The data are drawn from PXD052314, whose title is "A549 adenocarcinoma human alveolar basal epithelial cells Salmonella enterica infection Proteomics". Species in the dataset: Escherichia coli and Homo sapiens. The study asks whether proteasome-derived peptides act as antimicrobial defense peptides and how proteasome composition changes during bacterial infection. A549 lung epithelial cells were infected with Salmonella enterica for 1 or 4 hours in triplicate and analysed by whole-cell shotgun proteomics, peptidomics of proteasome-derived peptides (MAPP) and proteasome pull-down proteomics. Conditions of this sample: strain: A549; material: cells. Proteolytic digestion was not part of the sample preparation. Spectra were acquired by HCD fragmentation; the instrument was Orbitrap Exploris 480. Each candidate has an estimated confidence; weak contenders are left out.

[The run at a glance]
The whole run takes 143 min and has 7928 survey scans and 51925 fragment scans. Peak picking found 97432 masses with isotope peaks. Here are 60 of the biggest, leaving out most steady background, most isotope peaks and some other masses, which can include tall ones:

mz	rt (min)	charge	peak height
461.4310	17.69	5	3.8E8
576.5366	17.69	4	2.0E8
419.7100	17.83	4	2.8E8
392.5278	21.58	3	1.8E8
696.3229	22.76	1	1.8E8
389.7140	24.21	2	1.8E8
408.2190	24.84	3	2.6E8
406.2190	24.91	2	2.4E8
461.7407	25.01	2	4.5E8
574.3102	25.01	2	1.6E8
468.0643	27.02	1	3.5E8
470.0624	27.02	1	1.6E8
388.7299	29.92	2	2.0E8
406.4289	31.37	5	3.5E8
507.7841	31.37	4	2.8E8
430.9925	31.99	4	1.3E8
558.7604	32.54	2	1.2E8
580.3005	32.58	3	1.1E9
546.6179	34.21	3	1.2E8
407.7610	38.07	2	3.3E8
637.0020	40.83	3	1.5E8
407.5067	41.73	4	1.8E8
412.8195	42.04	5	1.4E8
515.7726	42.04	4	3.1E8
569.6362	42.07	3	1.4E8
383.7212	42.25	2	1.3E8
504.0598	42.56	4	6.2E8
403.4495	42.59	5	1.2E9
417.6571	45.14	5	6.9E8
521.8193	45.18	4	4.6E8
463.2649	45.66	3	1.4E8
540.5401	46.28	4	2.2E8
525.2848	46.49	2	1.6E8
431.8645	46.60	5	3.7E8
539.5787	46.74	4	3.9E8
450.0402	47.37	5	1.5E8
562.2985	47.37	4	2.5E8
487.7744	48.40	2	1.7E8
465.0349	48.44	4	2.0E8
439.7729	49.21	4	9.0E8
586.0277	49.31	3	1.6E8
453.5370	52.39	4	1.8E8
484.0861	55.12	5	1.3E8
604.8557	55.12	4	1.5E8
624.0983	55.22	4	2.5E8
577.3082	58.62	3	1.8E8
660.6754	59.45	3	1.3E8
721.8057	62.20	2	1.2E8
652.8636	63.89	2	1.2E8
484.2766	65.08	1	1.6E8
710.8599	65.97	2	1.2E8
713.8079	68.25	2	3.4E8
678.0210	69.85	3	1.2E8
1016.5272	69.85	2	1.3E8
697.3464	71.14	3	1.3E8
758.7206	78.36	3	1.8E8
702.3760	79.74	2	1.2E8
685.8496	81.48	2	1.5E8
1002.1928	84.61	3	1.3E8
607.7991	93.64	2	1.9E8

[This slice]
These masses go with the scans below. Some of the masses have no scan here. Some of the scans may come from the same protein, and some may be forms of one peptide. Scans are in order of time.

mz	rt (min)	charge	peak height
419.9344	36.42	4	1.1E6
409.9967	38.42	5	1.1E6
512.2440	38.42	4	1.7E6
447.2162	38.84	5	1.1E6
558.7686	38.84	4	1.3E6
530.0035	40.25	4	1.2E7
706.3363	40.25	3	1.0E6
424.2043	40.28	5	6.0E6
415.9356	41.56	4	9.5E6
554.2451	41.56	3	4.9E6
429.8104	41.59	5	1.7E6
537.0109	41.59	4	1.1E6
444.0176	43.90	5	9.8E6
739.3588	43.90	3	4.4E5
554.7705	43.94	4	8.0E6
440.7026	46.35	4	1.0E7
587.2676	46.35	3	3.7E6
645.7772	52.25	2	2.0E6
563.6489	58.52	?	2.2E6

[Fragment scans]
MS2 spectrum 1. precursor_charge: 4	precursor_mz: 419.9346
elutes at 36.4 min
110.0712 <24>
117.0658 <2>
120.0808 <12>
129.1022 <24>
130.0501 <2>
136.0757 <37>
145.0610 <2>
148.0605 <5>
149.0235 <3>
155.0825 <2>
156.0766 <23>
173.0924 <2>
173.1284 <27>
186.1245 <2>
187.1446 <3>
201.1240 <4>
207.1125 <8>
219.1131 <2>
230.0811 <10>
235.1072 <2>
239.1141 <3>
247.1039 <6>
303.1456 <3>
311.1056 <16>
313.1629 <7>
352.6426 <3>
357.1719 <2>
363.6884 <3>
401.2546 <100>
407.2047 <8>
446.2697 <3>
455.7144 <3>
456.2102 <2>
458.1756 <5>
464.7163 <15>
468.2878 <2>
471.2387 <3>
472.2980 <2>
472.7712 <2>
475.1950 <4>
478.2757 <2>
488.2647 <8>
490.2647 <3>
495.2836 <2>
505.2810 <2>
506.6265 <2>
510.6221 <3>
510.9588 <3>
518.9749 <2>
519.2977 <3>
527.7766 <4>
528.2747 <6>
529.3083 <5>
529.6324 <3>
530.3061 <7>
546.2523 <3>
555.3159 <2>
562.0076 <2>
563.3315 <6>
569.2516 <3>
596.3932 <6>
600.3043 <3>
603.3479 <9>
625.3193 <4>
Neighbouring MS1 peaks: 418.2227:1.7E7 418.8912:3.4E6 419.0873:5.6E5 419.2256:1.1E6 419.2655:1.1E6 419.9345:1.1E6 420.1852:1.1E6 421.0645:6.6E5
Peak annotations: 110.0712: imm. H; 120.0808: imm. F; 136.0757: imm. Y; 156.0766: y1; 303.1456: y2; 311.1056: b2; 313.1629: y5++; 363.6884: y6++; 407.2047: y7++; 455.7144: y8-H2O++; 456.2102: y11+++; 458.1756: b3; 464.7163: y8++; 471.2387: y4-NH3; 488.2647: y4; 546.2523: y9++; 625.3193: y5
Rank 1: YM[Oxidation]FQYDSTHGKFH
ID confidence: 99%

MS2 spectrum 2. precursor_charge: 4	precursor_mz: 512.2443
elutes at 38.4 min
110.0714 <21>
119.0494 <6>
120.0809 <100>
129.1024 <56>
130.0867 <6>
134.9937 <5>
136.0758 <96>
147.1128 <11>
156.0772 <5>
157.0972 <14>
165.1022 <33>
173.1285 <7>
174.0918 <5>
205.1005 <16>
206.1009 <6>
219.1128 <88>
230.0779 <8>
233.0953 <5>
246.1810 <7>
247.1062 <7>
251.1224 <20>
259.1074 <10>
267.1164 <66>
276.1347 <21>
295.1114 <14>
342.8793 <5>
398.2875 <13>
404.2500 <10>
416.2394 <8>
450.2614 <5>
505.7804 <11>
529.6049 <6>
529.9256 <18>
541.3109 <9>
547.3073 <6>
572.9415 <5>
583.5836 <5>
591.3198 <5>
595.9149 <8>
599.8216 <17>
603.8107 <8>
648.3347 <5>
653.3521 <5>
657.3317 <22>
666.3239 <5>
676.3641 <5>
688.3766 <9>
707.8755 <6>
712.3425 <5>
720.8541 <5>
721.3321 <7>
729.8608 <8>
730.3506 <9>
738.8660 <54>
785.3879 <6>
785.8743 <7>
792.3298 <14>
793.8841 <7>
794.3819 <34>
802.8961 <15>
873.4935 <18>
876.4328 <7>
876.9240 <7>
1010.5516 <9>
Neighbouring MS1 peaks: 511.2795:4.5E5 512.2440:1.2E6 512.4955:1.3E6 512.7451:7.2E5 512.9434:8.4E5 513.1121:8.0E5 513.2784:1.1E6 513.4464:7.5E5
Peak annotations: 110.0714: imm. H; 120.0809: imm. F; 129.1024: y1-H2O; 130.0867: y1-NH3; 136.0758: imm. Y; 147.1128: y1; 246.1810: y2; 267.1164: a2; 276.1347: FQ internal; 295.1114: b2; 404.2500: y4; 505.7804: y9++; 541.3109: y5; 599.8216: y11++; 648.3347: y12-H2O++; 657.3317: y12++; 688.3766: y6; 729.8608: y13-H2O++; 730.3506: y13-NH3++; 738.8660: y13++; 793.8841: y14-H2O++; 794.3819: y14-NH3++; 802.8961: y14++; 873.4935: y8; 876.4328: y15++; 1010.5516: y9
Rank 1: YMFQYDSTHGKFHGTVK
ID confidence: 99%

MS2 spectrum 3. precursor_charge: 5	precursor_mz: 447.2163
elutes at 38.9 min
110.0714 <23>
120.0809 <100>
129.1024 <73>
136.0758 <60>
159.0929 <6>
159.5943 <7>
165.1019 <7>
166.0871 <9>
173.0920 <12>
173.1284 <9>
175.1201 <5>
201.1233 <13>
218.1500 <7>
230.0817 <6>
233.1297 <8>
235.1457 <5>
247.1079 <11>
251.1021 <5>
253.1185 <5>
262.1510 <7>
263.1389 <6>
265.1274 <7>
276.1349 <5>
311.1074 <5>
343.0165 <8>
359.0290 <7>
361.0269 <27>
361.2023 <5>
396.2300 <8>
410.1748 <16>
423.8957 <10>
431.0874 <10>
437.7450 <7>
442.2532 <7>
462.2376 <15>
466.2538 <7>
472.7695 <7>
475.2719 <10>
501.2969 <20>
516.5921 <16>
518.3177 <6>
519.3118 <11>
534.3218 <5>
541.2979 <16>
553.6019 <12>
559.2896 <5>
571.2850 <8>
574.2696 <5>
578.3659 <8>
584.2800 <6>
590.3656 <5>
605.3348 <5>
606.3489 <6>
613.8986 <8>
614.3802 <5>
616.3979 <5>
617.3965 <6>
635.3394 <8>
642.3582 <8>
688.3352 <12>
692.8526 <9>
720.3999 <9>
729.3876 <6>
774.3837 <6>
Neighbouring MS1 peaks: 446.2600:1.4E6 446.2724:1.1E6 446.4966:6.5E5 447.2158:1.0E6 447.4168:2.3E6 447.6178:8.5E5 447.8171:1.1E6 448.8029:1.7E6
Peak annotations: 110.0714: imm. H; 120.0809: imm. F; 136.0758: imm. Y; 201.1233: y2-NH3; 218.1500: y2; 235.1457: a2; 263.1389: b2; 276.1349: FQ internal; 311.1074: YM[Oxidation] internal; 361.2023: y10+++; 410.1748: b3; 423.8957: y12+++; 462.2376: y13+++; 472.7695: y9++; 516.5921: y14+++; 541.2979: y10++; 635.3394: y12++; 692.8526: y13++; 774.3837: y14++
Rank 1: VYM[Oxidation]FQYDSTHGKFHGTVKA
ID confidence: 90%

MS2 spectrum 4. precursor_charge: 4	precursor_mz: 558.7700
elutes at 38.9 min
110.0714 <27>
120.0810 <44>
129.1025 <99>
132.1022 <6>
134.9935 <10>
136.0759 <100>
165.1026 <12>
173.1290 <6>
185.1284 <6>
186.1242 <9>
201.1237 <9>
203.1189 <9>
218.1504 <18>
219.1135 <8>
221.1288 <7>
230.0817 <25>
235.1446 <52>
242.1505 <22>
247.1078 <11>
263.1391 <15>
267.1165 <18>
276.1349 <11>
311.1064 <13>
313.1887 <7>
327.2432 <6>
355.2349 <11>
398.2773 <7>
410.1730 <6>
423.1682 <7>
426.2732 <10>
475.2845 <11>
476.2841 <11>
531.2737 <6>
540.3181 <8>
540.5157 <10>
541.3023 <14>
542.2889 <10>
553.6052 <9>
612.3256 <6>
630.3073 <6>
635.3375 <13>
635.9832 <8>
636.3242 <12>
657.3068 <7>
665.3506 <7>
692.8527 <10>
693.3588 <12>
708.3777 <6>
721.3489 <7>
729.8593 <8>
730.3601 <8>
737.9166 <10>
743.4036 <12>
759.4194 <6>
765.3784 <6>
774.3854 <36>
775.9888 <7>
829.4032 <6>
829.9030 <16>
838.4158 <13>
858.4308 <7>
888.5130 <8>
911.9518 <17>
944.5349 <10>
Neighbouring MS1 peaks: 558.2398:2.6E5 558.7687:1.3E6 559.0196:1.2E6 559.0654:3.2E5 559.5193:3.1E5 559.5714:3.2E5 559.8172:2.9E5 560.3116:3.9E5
Same neutral mass as scan 3, in a different charge state and at about the same time. Shared peaks include scan 3's b2, b3, y2, y10++, y12++, y13++ and y14++.
Peak annotations: 110.0714: imm. H; 120.0810: imm. F; 136.0759: imm. Y; 186.1242: GK internal; 201.1237: y2-NH3; 218.1504: y2; 235.1446: a2; 263.1391: b2; 276.1349: FQ internal; 311.1064: YM[Oxidation] internal; 410.1730: b3; 423.1682: M[Oxidation]FQ internal; 475.2845: y5; 541.3023: y10++; 635.3375: y12++; 657.3068: y17+++; 692.8527: y13++; 693.3588: y13++ iso1; 759.4194: y7; 765.3784: y14-H2O++; 774.3854: y14++; 829.4032: y15-H2O++; 829.9030: y15-NH3++; 838.4158: y15++; 911.9518: y16++; 944.5349: y9
Rank 1: VYM[Oxidation]FQYDSTHGKFHGTVKA
ID confidence: 99%

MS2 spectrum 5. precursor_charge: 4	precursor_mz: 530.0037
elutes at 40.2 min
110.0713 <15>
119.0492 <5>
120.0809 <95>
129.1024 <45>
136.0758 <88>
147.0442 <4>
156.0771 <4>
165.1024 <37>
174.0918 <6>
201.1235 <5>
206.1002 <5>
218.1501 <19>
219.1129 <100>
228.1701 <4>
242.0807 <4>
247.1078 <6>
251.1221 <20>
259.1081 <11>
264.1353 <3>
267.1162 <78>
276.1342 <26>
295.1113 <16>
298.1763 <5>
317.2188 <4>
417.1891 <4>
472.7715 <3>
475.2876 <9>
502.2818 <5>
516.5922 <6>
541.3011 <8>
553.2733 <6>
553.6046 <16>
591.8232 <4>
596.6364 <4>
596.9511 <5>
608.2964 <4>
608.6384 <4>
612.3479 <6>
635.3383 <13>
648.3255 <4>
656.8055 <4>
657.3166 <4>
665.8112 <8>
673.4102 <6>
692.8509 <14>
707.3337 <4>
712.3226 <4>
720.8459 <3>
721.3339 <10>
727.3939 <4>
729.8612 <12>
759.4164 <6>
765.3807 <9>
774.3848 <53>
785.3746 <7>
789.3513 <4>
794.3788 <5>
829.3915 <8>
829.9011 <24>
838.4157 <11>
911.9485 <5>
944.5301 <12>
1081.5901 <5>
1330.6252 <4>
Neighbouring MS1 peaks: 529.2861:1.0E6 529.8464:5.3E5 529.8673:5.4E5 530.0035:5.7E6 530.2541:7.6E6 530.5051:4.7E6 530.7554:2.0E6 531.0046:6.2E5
Against scan 2, this peptide measures about 71.04 Da heavier. Recurring here: scan 2's b2. Moved by the same mass: scan 2's y1 to 218.1501 (y2 here), y2 to 317.2188 (y3 here), y4 to 475.2876 (y5 here), y5 to 612.3479 (y6 here), y6 to 759.4164 (y7 here).
Peak annotations: 110.0713: imm. H; 120.0809: imm. F; 136.0758: imm. Y; 201.1235: y2-NH3; 218.1501: y2; 228.1701: VK internal; 267.1162: a2; 276.1342: FQ internal; 295.1113: b2; 317.2188: y3; 472.7715: y9++; 475.2876: y5; 516.5922: y14+++; 541.3011: y10++; 591.8232: y11++; 608.2964: y16+++; 612.3479: y6; 635.3383: y12++; 692.8509: y13++; 759.4164: y7; 765.3807: y14-H2O++; 774.3848: y14++; 829.9011: y15-NH3++; 838.4157: y15++; 911.9485: y16++; 944.5301: y9; 1081.5901: y10
Rank 1: YMFQYDSTHGKFHGTVKA
ID confidence: 99%

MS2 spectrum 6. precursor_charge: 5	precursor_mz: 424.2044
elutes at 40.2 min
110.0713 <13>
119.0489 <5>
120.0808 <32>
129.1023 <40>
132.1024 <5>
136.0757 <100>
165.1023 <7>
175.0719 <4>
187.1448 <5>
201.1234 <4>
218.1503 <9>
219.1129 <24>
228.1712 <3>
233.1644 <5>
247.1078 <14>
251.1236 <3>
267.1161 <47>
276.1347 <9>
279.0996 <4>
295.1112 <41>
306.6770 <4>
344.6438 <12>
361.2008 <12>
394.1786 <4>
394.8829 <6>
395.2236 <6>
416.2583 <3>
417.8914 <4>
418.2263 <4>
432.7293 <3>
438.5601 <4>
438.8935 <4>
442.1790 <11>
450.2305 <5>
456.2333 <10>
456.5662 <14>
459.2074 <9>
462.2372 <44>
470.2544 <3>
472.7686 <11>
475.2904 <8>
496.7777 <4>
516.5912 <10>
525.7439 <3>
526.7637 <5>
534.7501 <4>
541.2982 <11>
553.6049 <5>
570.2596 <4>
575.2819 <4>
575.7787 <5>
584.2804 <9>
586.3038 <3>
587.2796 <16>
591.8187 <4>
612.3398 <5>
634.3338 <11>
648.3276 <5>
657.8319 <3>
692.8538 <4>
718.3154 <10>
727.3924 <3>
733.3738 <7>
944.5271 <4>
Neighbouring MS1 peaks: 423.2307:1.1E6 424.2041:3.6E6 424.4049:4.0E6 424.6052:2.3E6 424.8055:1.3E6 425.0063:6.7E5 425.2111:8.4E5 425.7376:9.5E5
Same neutral mass as scan 5, in a different charge state and at about the same time. Recurring here: that scan's y5, y6, y9, y9++, y10++, y11++, y13++ and y14+++.
Peak annotations: 110.0713: imm. H; 120.0808: imm. F; 136.0757: imm. Y; 201.1234: y2-NH3; 218.1503: y2; 228.1712: VK internal; 267.1161: a2; 276.1347: FQ internal; 279.0996: YD internal; 295.1112: b2; 306.6770: y6++; 361.2008: y10+++; 394.8829: y11+++; 442.1790: b3; 462.2372: y13+++; 472.7686: y9++; 475.2904: y5; 516.5912: y14+++; 541.2982: y10++; 591.8187: y11++; 612.3398: y6; 692.8538: y13++; 944.5271: y9
Rank 1: YMFQYDSTHGKFHGTVKA
ID confidence: 99%

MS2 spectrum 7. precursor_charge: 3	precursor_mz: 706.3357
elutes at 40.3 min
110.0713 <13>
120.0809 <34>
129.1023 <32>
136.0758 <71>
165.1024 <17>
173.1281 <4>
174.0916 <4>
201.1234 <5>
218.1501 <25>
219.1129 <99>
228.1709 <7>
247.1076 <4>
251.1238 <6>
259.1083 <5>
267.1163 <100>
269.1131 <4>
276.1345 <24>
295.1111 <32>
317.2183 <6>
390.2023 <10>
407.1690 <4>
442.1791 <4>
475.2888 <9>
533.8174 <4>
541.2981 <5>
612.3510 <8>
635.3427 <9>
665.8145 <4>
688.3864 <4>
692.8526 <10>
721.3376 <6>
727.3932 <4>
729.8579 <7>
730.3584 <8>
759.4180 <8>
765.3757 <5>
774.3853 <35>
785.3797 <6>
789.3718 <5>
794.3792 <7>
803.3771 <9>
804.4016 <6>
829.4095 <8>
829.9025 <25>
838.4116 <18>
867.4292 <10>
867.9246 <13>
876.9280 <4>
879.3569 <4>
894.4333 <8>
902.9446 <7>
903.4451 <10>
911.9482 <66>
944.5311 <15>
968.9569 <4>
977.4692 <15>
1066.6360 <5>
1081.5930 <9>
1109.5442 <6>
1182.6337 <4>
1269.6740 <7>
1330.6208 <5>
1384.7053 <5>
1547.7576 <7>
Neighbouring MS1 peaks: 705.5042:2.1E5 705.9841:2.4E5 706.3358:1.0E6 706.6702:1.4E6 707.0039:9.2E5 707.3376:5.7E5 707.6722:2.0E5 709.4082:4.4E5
Same neutral mass as scan 6, at another charge and at about the same time. The peaks in common include that scan's b2, b3, y2, y5, y6, y9, y10++ and y13++.
Peak annotations: 110.0713: imm. H; 120.0809: imm. F; 136.0758: imm. Y; 201.1234: y2-NH3; 218.1501: y2; 228.1709: VK internal; 267.1163: a2; 276.1345: FQ internal; 295.1111: b2; 317.2183: y3; 442.1791: b3; 475.2888: y5; 541.2981: y10++; 612.3510: y6; 635.3427: y12++; 692.8526: y13++; 759.4180: y7; 765.3757: y14-H2O++; 774.3853: y14++; 829.4095: y15-H2O++; 829.9025: y15-NH3++; 838.4116: y15++; 902.9446: y16-H2O++; 903.4451: y16-NH3++; 911.9482: y16++; 944.5311: y9; 968.9569: y17-NH3++; 977.4692: y17++; 1081.5930: y10; 1182.6337: y11; 1269.6740: y12; 1384.7053: y13; 1547.7576: y14
Rank 1: YMFQYDSTHGKFHGTVKA
ID confidence: 99%

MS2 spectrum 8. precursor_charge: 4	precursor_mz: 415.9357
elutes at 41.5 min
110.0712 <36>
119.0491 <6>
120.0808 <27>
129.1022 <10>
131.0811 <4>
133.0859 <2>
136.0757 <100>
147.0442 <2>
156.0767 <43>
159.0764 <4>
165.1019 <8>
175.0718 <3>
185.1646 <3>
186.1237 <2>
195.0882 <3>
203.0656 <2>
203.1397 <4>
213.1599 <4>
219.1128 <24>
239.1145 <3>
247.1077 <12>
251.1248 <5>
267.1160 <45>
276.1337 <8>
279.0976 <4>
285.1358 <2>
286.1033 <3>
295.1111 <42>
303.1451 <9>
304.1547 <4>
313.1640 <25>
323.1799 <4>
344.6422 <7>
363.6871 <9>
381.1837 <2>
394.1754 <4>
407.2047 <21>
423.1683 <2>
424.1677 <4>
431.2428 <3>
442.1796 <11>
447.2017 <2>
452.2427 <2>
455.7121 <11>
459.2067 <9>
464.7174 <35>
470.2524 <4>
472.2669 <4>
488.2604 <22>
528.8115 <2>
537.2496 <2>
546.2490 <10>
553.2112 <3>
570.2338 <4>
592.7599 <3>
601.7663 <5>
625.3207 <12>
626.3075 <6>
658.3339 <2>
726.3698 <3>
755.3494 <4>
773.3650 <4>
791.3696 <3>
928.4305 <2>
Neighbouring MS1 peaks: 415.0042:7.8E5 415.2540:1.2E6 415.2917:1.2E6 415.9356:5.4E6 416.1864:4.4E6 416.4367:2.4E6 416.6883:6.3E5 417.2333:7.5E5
Relative to scan 1, the neutral mass is about 16.00 Da lighter. The peaks in common include scan 1's y2, y4, y5, y5++, y6++, y7++, y8++ and y9++. Moved by the same mass: scan 1's b2 to 295.1111, b3 to 442.1796.
Peak annotations: 110.0712: imm. H; 120.0808: imm. F; 136.0757: imm. Y; 156.0767: y1; 175.0718: DS-CO internal; 186.1237: GK internal; 195.0882: HG internal; 203.0656: DS internal; 239.1145: TH internal; 267.1160: a2; 276.1337: FQ internal; 279.0976: YD internal; 285.1358: y2-H2O; 295.1111: b2; 303.1451: y2; 313.1640: y5++; 323.1799: HGK internal; 363.6871: y6++; 407.2047: y7++; 424.1677: b3-H2O; 431.2428: y3; 442.1796: b3; 455.7121: y8-H2O++; 464.7174: y8++; 470.2524: y4-H2O; 488.2604: y4; 546.2490: y9++; 553.2112: b4-NH3; 570.2338: b4; 601.7663: y10-NH3++; 625.3207: y5; 726.3698: y6; 928.4305: y8
Rank 1: YMFQYDSTHGKFH
ID confidence: 99%

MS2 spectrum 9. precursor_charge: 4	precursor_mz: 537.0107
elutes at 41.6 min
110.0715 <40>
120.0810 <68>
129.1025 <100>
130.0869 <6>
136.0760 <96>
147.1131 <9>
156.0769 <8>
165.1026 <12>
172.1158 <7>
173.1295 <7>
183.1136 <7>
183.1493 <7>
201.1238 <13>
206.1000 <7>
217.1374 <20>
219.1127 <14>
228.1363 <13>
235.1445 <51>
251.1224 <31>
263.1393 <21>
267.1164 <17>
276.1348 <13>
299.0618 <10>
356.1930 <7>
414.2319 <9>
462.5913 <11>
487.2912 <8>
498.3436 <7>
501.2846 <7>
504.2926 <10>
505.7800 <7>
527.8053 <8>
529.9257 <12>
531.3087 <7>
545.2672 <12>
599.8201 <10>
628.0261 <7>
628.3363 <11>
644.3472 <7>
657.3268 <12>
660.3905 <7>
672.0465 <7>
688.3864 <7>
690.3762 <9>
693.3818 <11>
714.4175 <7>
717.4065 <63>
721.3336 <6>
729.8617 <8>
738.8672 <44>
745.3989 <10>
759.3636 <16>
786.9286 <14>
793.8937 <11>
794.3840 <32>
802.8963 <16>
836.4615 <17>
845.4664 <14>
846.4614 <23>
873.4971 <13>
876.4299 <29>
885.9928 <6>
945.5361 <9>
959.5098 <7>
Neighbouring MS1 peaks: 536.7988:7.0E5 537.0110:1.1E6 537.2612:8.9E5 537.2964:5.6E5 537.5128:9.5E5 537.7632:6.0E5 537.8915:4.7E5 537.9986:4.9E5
Compared with scan 2, the neutral mass is about 99.07 Da heavier. Recurring here: that scan's y1, y8, y9++, y11++, y13++, y14++ and y15++.
Peak annotations: 110.0715: imm. H; 120.0810: imm. F; 129.1025: y1-H2O; 130.0869: y1-NH3; 136.0760: imm. Y; 147.1131: y1; 173.1295: TV-CO internal; 183.1136: TV-H2O internal; 201.1238: TV internal; 235.1445: a2; 263.1393: b2; 276.1348: FQ internal; 505.7800: y9++; 599.8201: y11++; 729.8617: y13-H2O++; 738.8672: y13++; 793.8937: y14-H2O++; 794.3840: y14-NH3++; 802.8963: y14++; 873.4971: y8; 876.4299: y15++
Rank 1: VYMFQYDSTHGKFHGTVK
ID confidence: 99%

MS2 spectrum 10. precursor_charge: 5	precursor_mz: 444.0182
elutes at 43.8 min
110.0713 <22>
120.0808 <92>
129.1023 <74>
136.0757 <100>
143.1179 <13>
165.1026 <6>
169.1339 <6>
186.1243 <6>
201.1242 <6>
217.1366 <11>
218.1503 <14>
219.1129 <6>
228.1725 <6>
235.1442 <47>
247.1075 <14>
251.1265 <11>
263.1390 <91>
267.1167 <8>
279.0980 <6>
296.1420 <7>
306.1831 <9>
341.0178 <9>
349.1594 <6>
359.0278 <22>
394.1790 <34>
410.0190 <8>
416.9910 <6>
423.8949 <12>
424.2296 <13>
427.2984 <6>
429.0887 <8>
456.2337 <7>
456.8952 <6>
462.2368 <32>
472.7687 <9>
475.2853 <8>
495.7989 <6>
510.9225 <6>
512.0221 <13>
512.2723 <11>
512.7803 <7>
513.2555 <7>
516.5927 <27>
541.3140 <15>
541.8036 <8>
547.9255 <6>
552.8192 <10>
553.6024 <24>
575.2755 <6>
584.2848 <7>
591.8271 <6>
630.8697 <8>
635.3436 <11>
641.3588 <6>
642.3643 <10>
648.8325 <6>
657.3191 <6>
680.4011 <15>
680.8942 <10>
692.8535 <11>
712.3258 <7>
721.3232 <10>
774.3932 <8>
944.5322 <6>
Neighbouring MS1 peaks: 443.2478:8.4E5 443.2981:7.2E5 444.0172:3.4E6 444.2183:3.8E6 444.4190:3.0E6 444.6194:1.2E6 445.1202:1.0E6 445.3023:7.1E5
Relative to scan 3, the neutral mass is about 15.99 Da lighter. Shared peaks include scan 3's y2, y9++, y12++, y12+++, y13++, y13+++, y14++ and y14+++. Shifted by that mass: scan 3's b3 to 394.1790.
Peak annotations: 110.0713: imm. H; 120.0808: imm. F; 136.0757: imm. Y; 186.1243: GK internal; 201.1242: y2-NH3; 218.1503: y2; 228.1725: VK internal; 235.1442: a2; 263.1390: b2; 279.0980: YD internal; 394.1790: b3; 423.8949: y12+++; 424.2296: THGK internal; 462.2368: y13+++; 472.7687: y9++; 475.2853: y5; 516.5927: y14+++; 591.8271: y11++; 635.3436: y12++; 692.8535: y13++; 774.3932: y14++; 944.5322: y9
Rank 1: VYMFQYDSTHGKFHGTVKA
ID confidence: 99%

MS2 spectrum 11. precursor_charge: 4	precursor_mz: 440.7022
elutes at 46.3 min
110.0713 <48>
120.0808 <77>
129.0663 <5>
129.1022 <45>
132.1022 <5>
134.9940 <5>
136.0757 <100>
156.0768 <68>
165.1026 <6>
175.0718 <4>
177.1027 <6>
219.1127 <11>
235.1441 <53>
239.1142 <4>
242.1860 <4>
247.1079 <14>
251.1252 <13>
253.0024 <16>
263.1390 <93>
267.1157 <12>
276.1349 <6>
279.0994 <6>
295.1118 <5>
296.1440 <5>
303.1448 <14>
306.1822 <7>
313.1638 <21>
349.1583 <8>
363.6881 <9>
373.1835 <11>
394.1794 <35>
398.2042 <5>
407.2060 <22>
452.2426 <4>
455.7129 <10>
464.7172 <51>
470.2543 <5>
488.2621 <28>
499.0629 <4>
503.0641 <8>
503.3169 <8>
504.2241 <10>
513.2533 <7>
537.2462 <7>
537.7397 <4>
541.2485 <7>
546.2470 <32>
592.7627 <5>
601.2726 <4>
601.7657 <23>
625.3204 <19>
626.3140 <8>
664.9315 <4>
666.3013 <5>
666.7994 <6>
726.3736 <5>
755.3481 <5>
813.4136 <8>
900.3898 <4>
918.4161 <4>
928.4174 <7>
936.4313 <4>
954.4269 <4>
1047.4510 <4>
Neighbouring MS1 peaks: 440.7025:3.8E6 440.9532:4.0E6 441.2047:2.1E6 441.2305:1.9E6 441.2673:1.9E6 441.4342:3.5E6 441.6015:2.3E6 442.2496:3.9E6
Against scan 8, the neutral mass is about 99.07 Da heavier. Recurring here: scan 8's y4, y5, y5++, y6, y6++, y7++, y8++ and y9++. Shifted by that mass: that scan's b2 to 394.1794 (b3 here), b3 to 541.2485 (b4 here).
Peak annotations: 110.0713: imm. H; 120.0808: imm. F; 136.0757: imm. Y; 156.0768: y1; 235.1441: a2; 239.1142: TH internal; 263.1390: b2; 267.1157: YM-CO internal; 276.1349: FQ internal; 279.0994: YD internal; 295.1118: YM internal; 303.1448: y2; 313.1638: y5++; 363.6881: y6++; 394.1794: b3; 407.2060: y7++; 455.7129: y8-H2O++; 464.7172: y8++; 470.2543: y4-H2O; 488.2621: y4; 513.2533: a4; 537.2462: y9-H2O++; 537.7397: y9-NH3++; 541.2485: b4; 546.2470: y9++; 601.2726: y10-H2O++; 601.7657: y10-NH3++; 625.3204: y5; 726.3736: y6
Rank 1: VYMFQYDSTHGKFH
ID confidence: 99%

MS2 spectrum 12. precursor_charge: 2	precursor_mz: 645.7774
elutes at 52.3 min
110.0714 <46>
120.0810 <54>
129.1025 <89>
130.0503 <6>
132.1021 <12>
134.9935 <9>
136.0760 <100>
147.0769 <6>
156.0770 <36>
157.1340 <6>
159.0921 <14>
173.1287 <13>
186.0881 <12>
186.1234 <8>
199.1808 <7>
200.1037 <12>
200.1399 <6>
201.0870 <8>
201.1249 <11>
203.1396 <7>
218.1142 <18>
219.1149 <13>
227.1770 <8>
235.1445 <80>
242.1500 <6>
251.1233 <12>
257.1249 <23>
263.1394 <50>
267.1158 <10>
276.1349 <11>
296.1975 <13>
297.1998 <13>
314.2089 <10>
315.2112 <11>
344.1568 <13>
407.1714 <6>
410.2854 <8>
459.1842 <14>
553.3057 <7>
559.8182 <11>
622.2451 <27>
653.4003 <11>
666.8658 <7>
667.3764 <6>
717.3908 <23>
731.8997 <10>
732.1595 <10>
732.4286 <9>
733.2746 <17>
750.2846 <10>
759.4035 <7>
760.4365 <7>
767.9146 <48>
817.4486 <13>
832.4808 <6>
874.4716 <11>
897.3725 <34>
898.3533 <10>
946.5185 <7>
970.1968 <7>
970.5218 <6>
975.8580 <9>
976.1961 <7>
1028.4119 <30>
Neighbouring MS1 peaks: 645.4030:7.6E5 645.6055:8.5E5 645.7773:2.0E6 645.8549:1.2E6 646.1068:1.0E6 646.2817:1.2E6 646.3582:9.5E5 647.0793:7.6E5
Peak annotations: 110.0714: imm. H; 120.0810: imm. F; 136.0760: imm. Y; 156.0770: y1; 235.1445: a2; 257.1249: y2; 263.1394: b2; 276.1349: FQ internal; 344.1568: y3; 459.1842: y4; 622.2451: y5; 733.2746: y6-NH3; 897.3725: y7; 1028.4119: y8
Rank 1: VYMFQYDSTH
ID confidence: 99%

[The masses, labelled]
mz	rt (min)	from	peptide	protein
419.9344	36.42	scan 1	YM[Oxidation]FQYDSTHGKFH	GAPDH
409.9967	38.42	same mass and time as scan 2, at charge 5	YMFQYDSTHGKFHGTVK	GAPDH
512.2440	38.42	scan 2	YMFQYDSTHGKFHGTVK	GAPDH
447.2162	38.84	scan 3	VYM[Oxidation]FQYDSTHGKFHGTVKA	GAPDH
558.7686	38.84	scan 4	VYM[Oxidation]FQYDSTHGKFHGTVKA	GAPDH
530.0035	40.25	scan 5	YMFQYDSTHGKFHGTVKA	GAPDH
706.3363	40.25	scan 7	YMFQYDSTHGKFHGTVKA	GAPDH
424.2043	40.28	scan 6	YMFQYDSTHGKFHGTVKA	GAPDH
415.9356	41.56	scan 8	YMFQYDSTHGKFH	GAPDH
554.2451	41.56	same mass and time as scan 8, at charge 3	YMFQYDSTHGKFH	GAPDH
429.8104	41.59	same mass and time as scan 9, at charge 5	VYMFQYDSTHGKFHGTVK	GAPDH
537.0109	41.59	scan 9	VYMFQYDSTHGKFHGTVK	GAPDH
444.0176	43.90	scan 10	VYMFQYDSTHGKFHGTVKA	GAPDH
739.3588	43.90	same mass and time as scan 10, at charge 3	VYMFQYDSTHGKFHGTVKA	GAPDH
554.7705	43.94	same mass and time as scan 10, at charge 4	VYMFQYDSTHGKFHGTVKA	GAPDH
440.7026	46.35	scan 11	VYMFQYDSTHGKFH	GAPDH
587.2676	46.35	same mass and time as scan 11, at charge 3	VYMFQYDSTHGKFH	GAPDH
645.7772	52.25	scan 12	VYMFQYDSTH	GAPDH
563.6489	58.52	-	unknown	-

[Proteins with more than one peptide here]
- Scans 1, 2, 3, 4, 5, 6, 7, 8, 9, 10, 11 and 12: 7 peptides of Glyceraldehyde-3-phosphate dehydrogenase (GAPDH, P04406). These scans cover residues 44-62 of its 335 residues.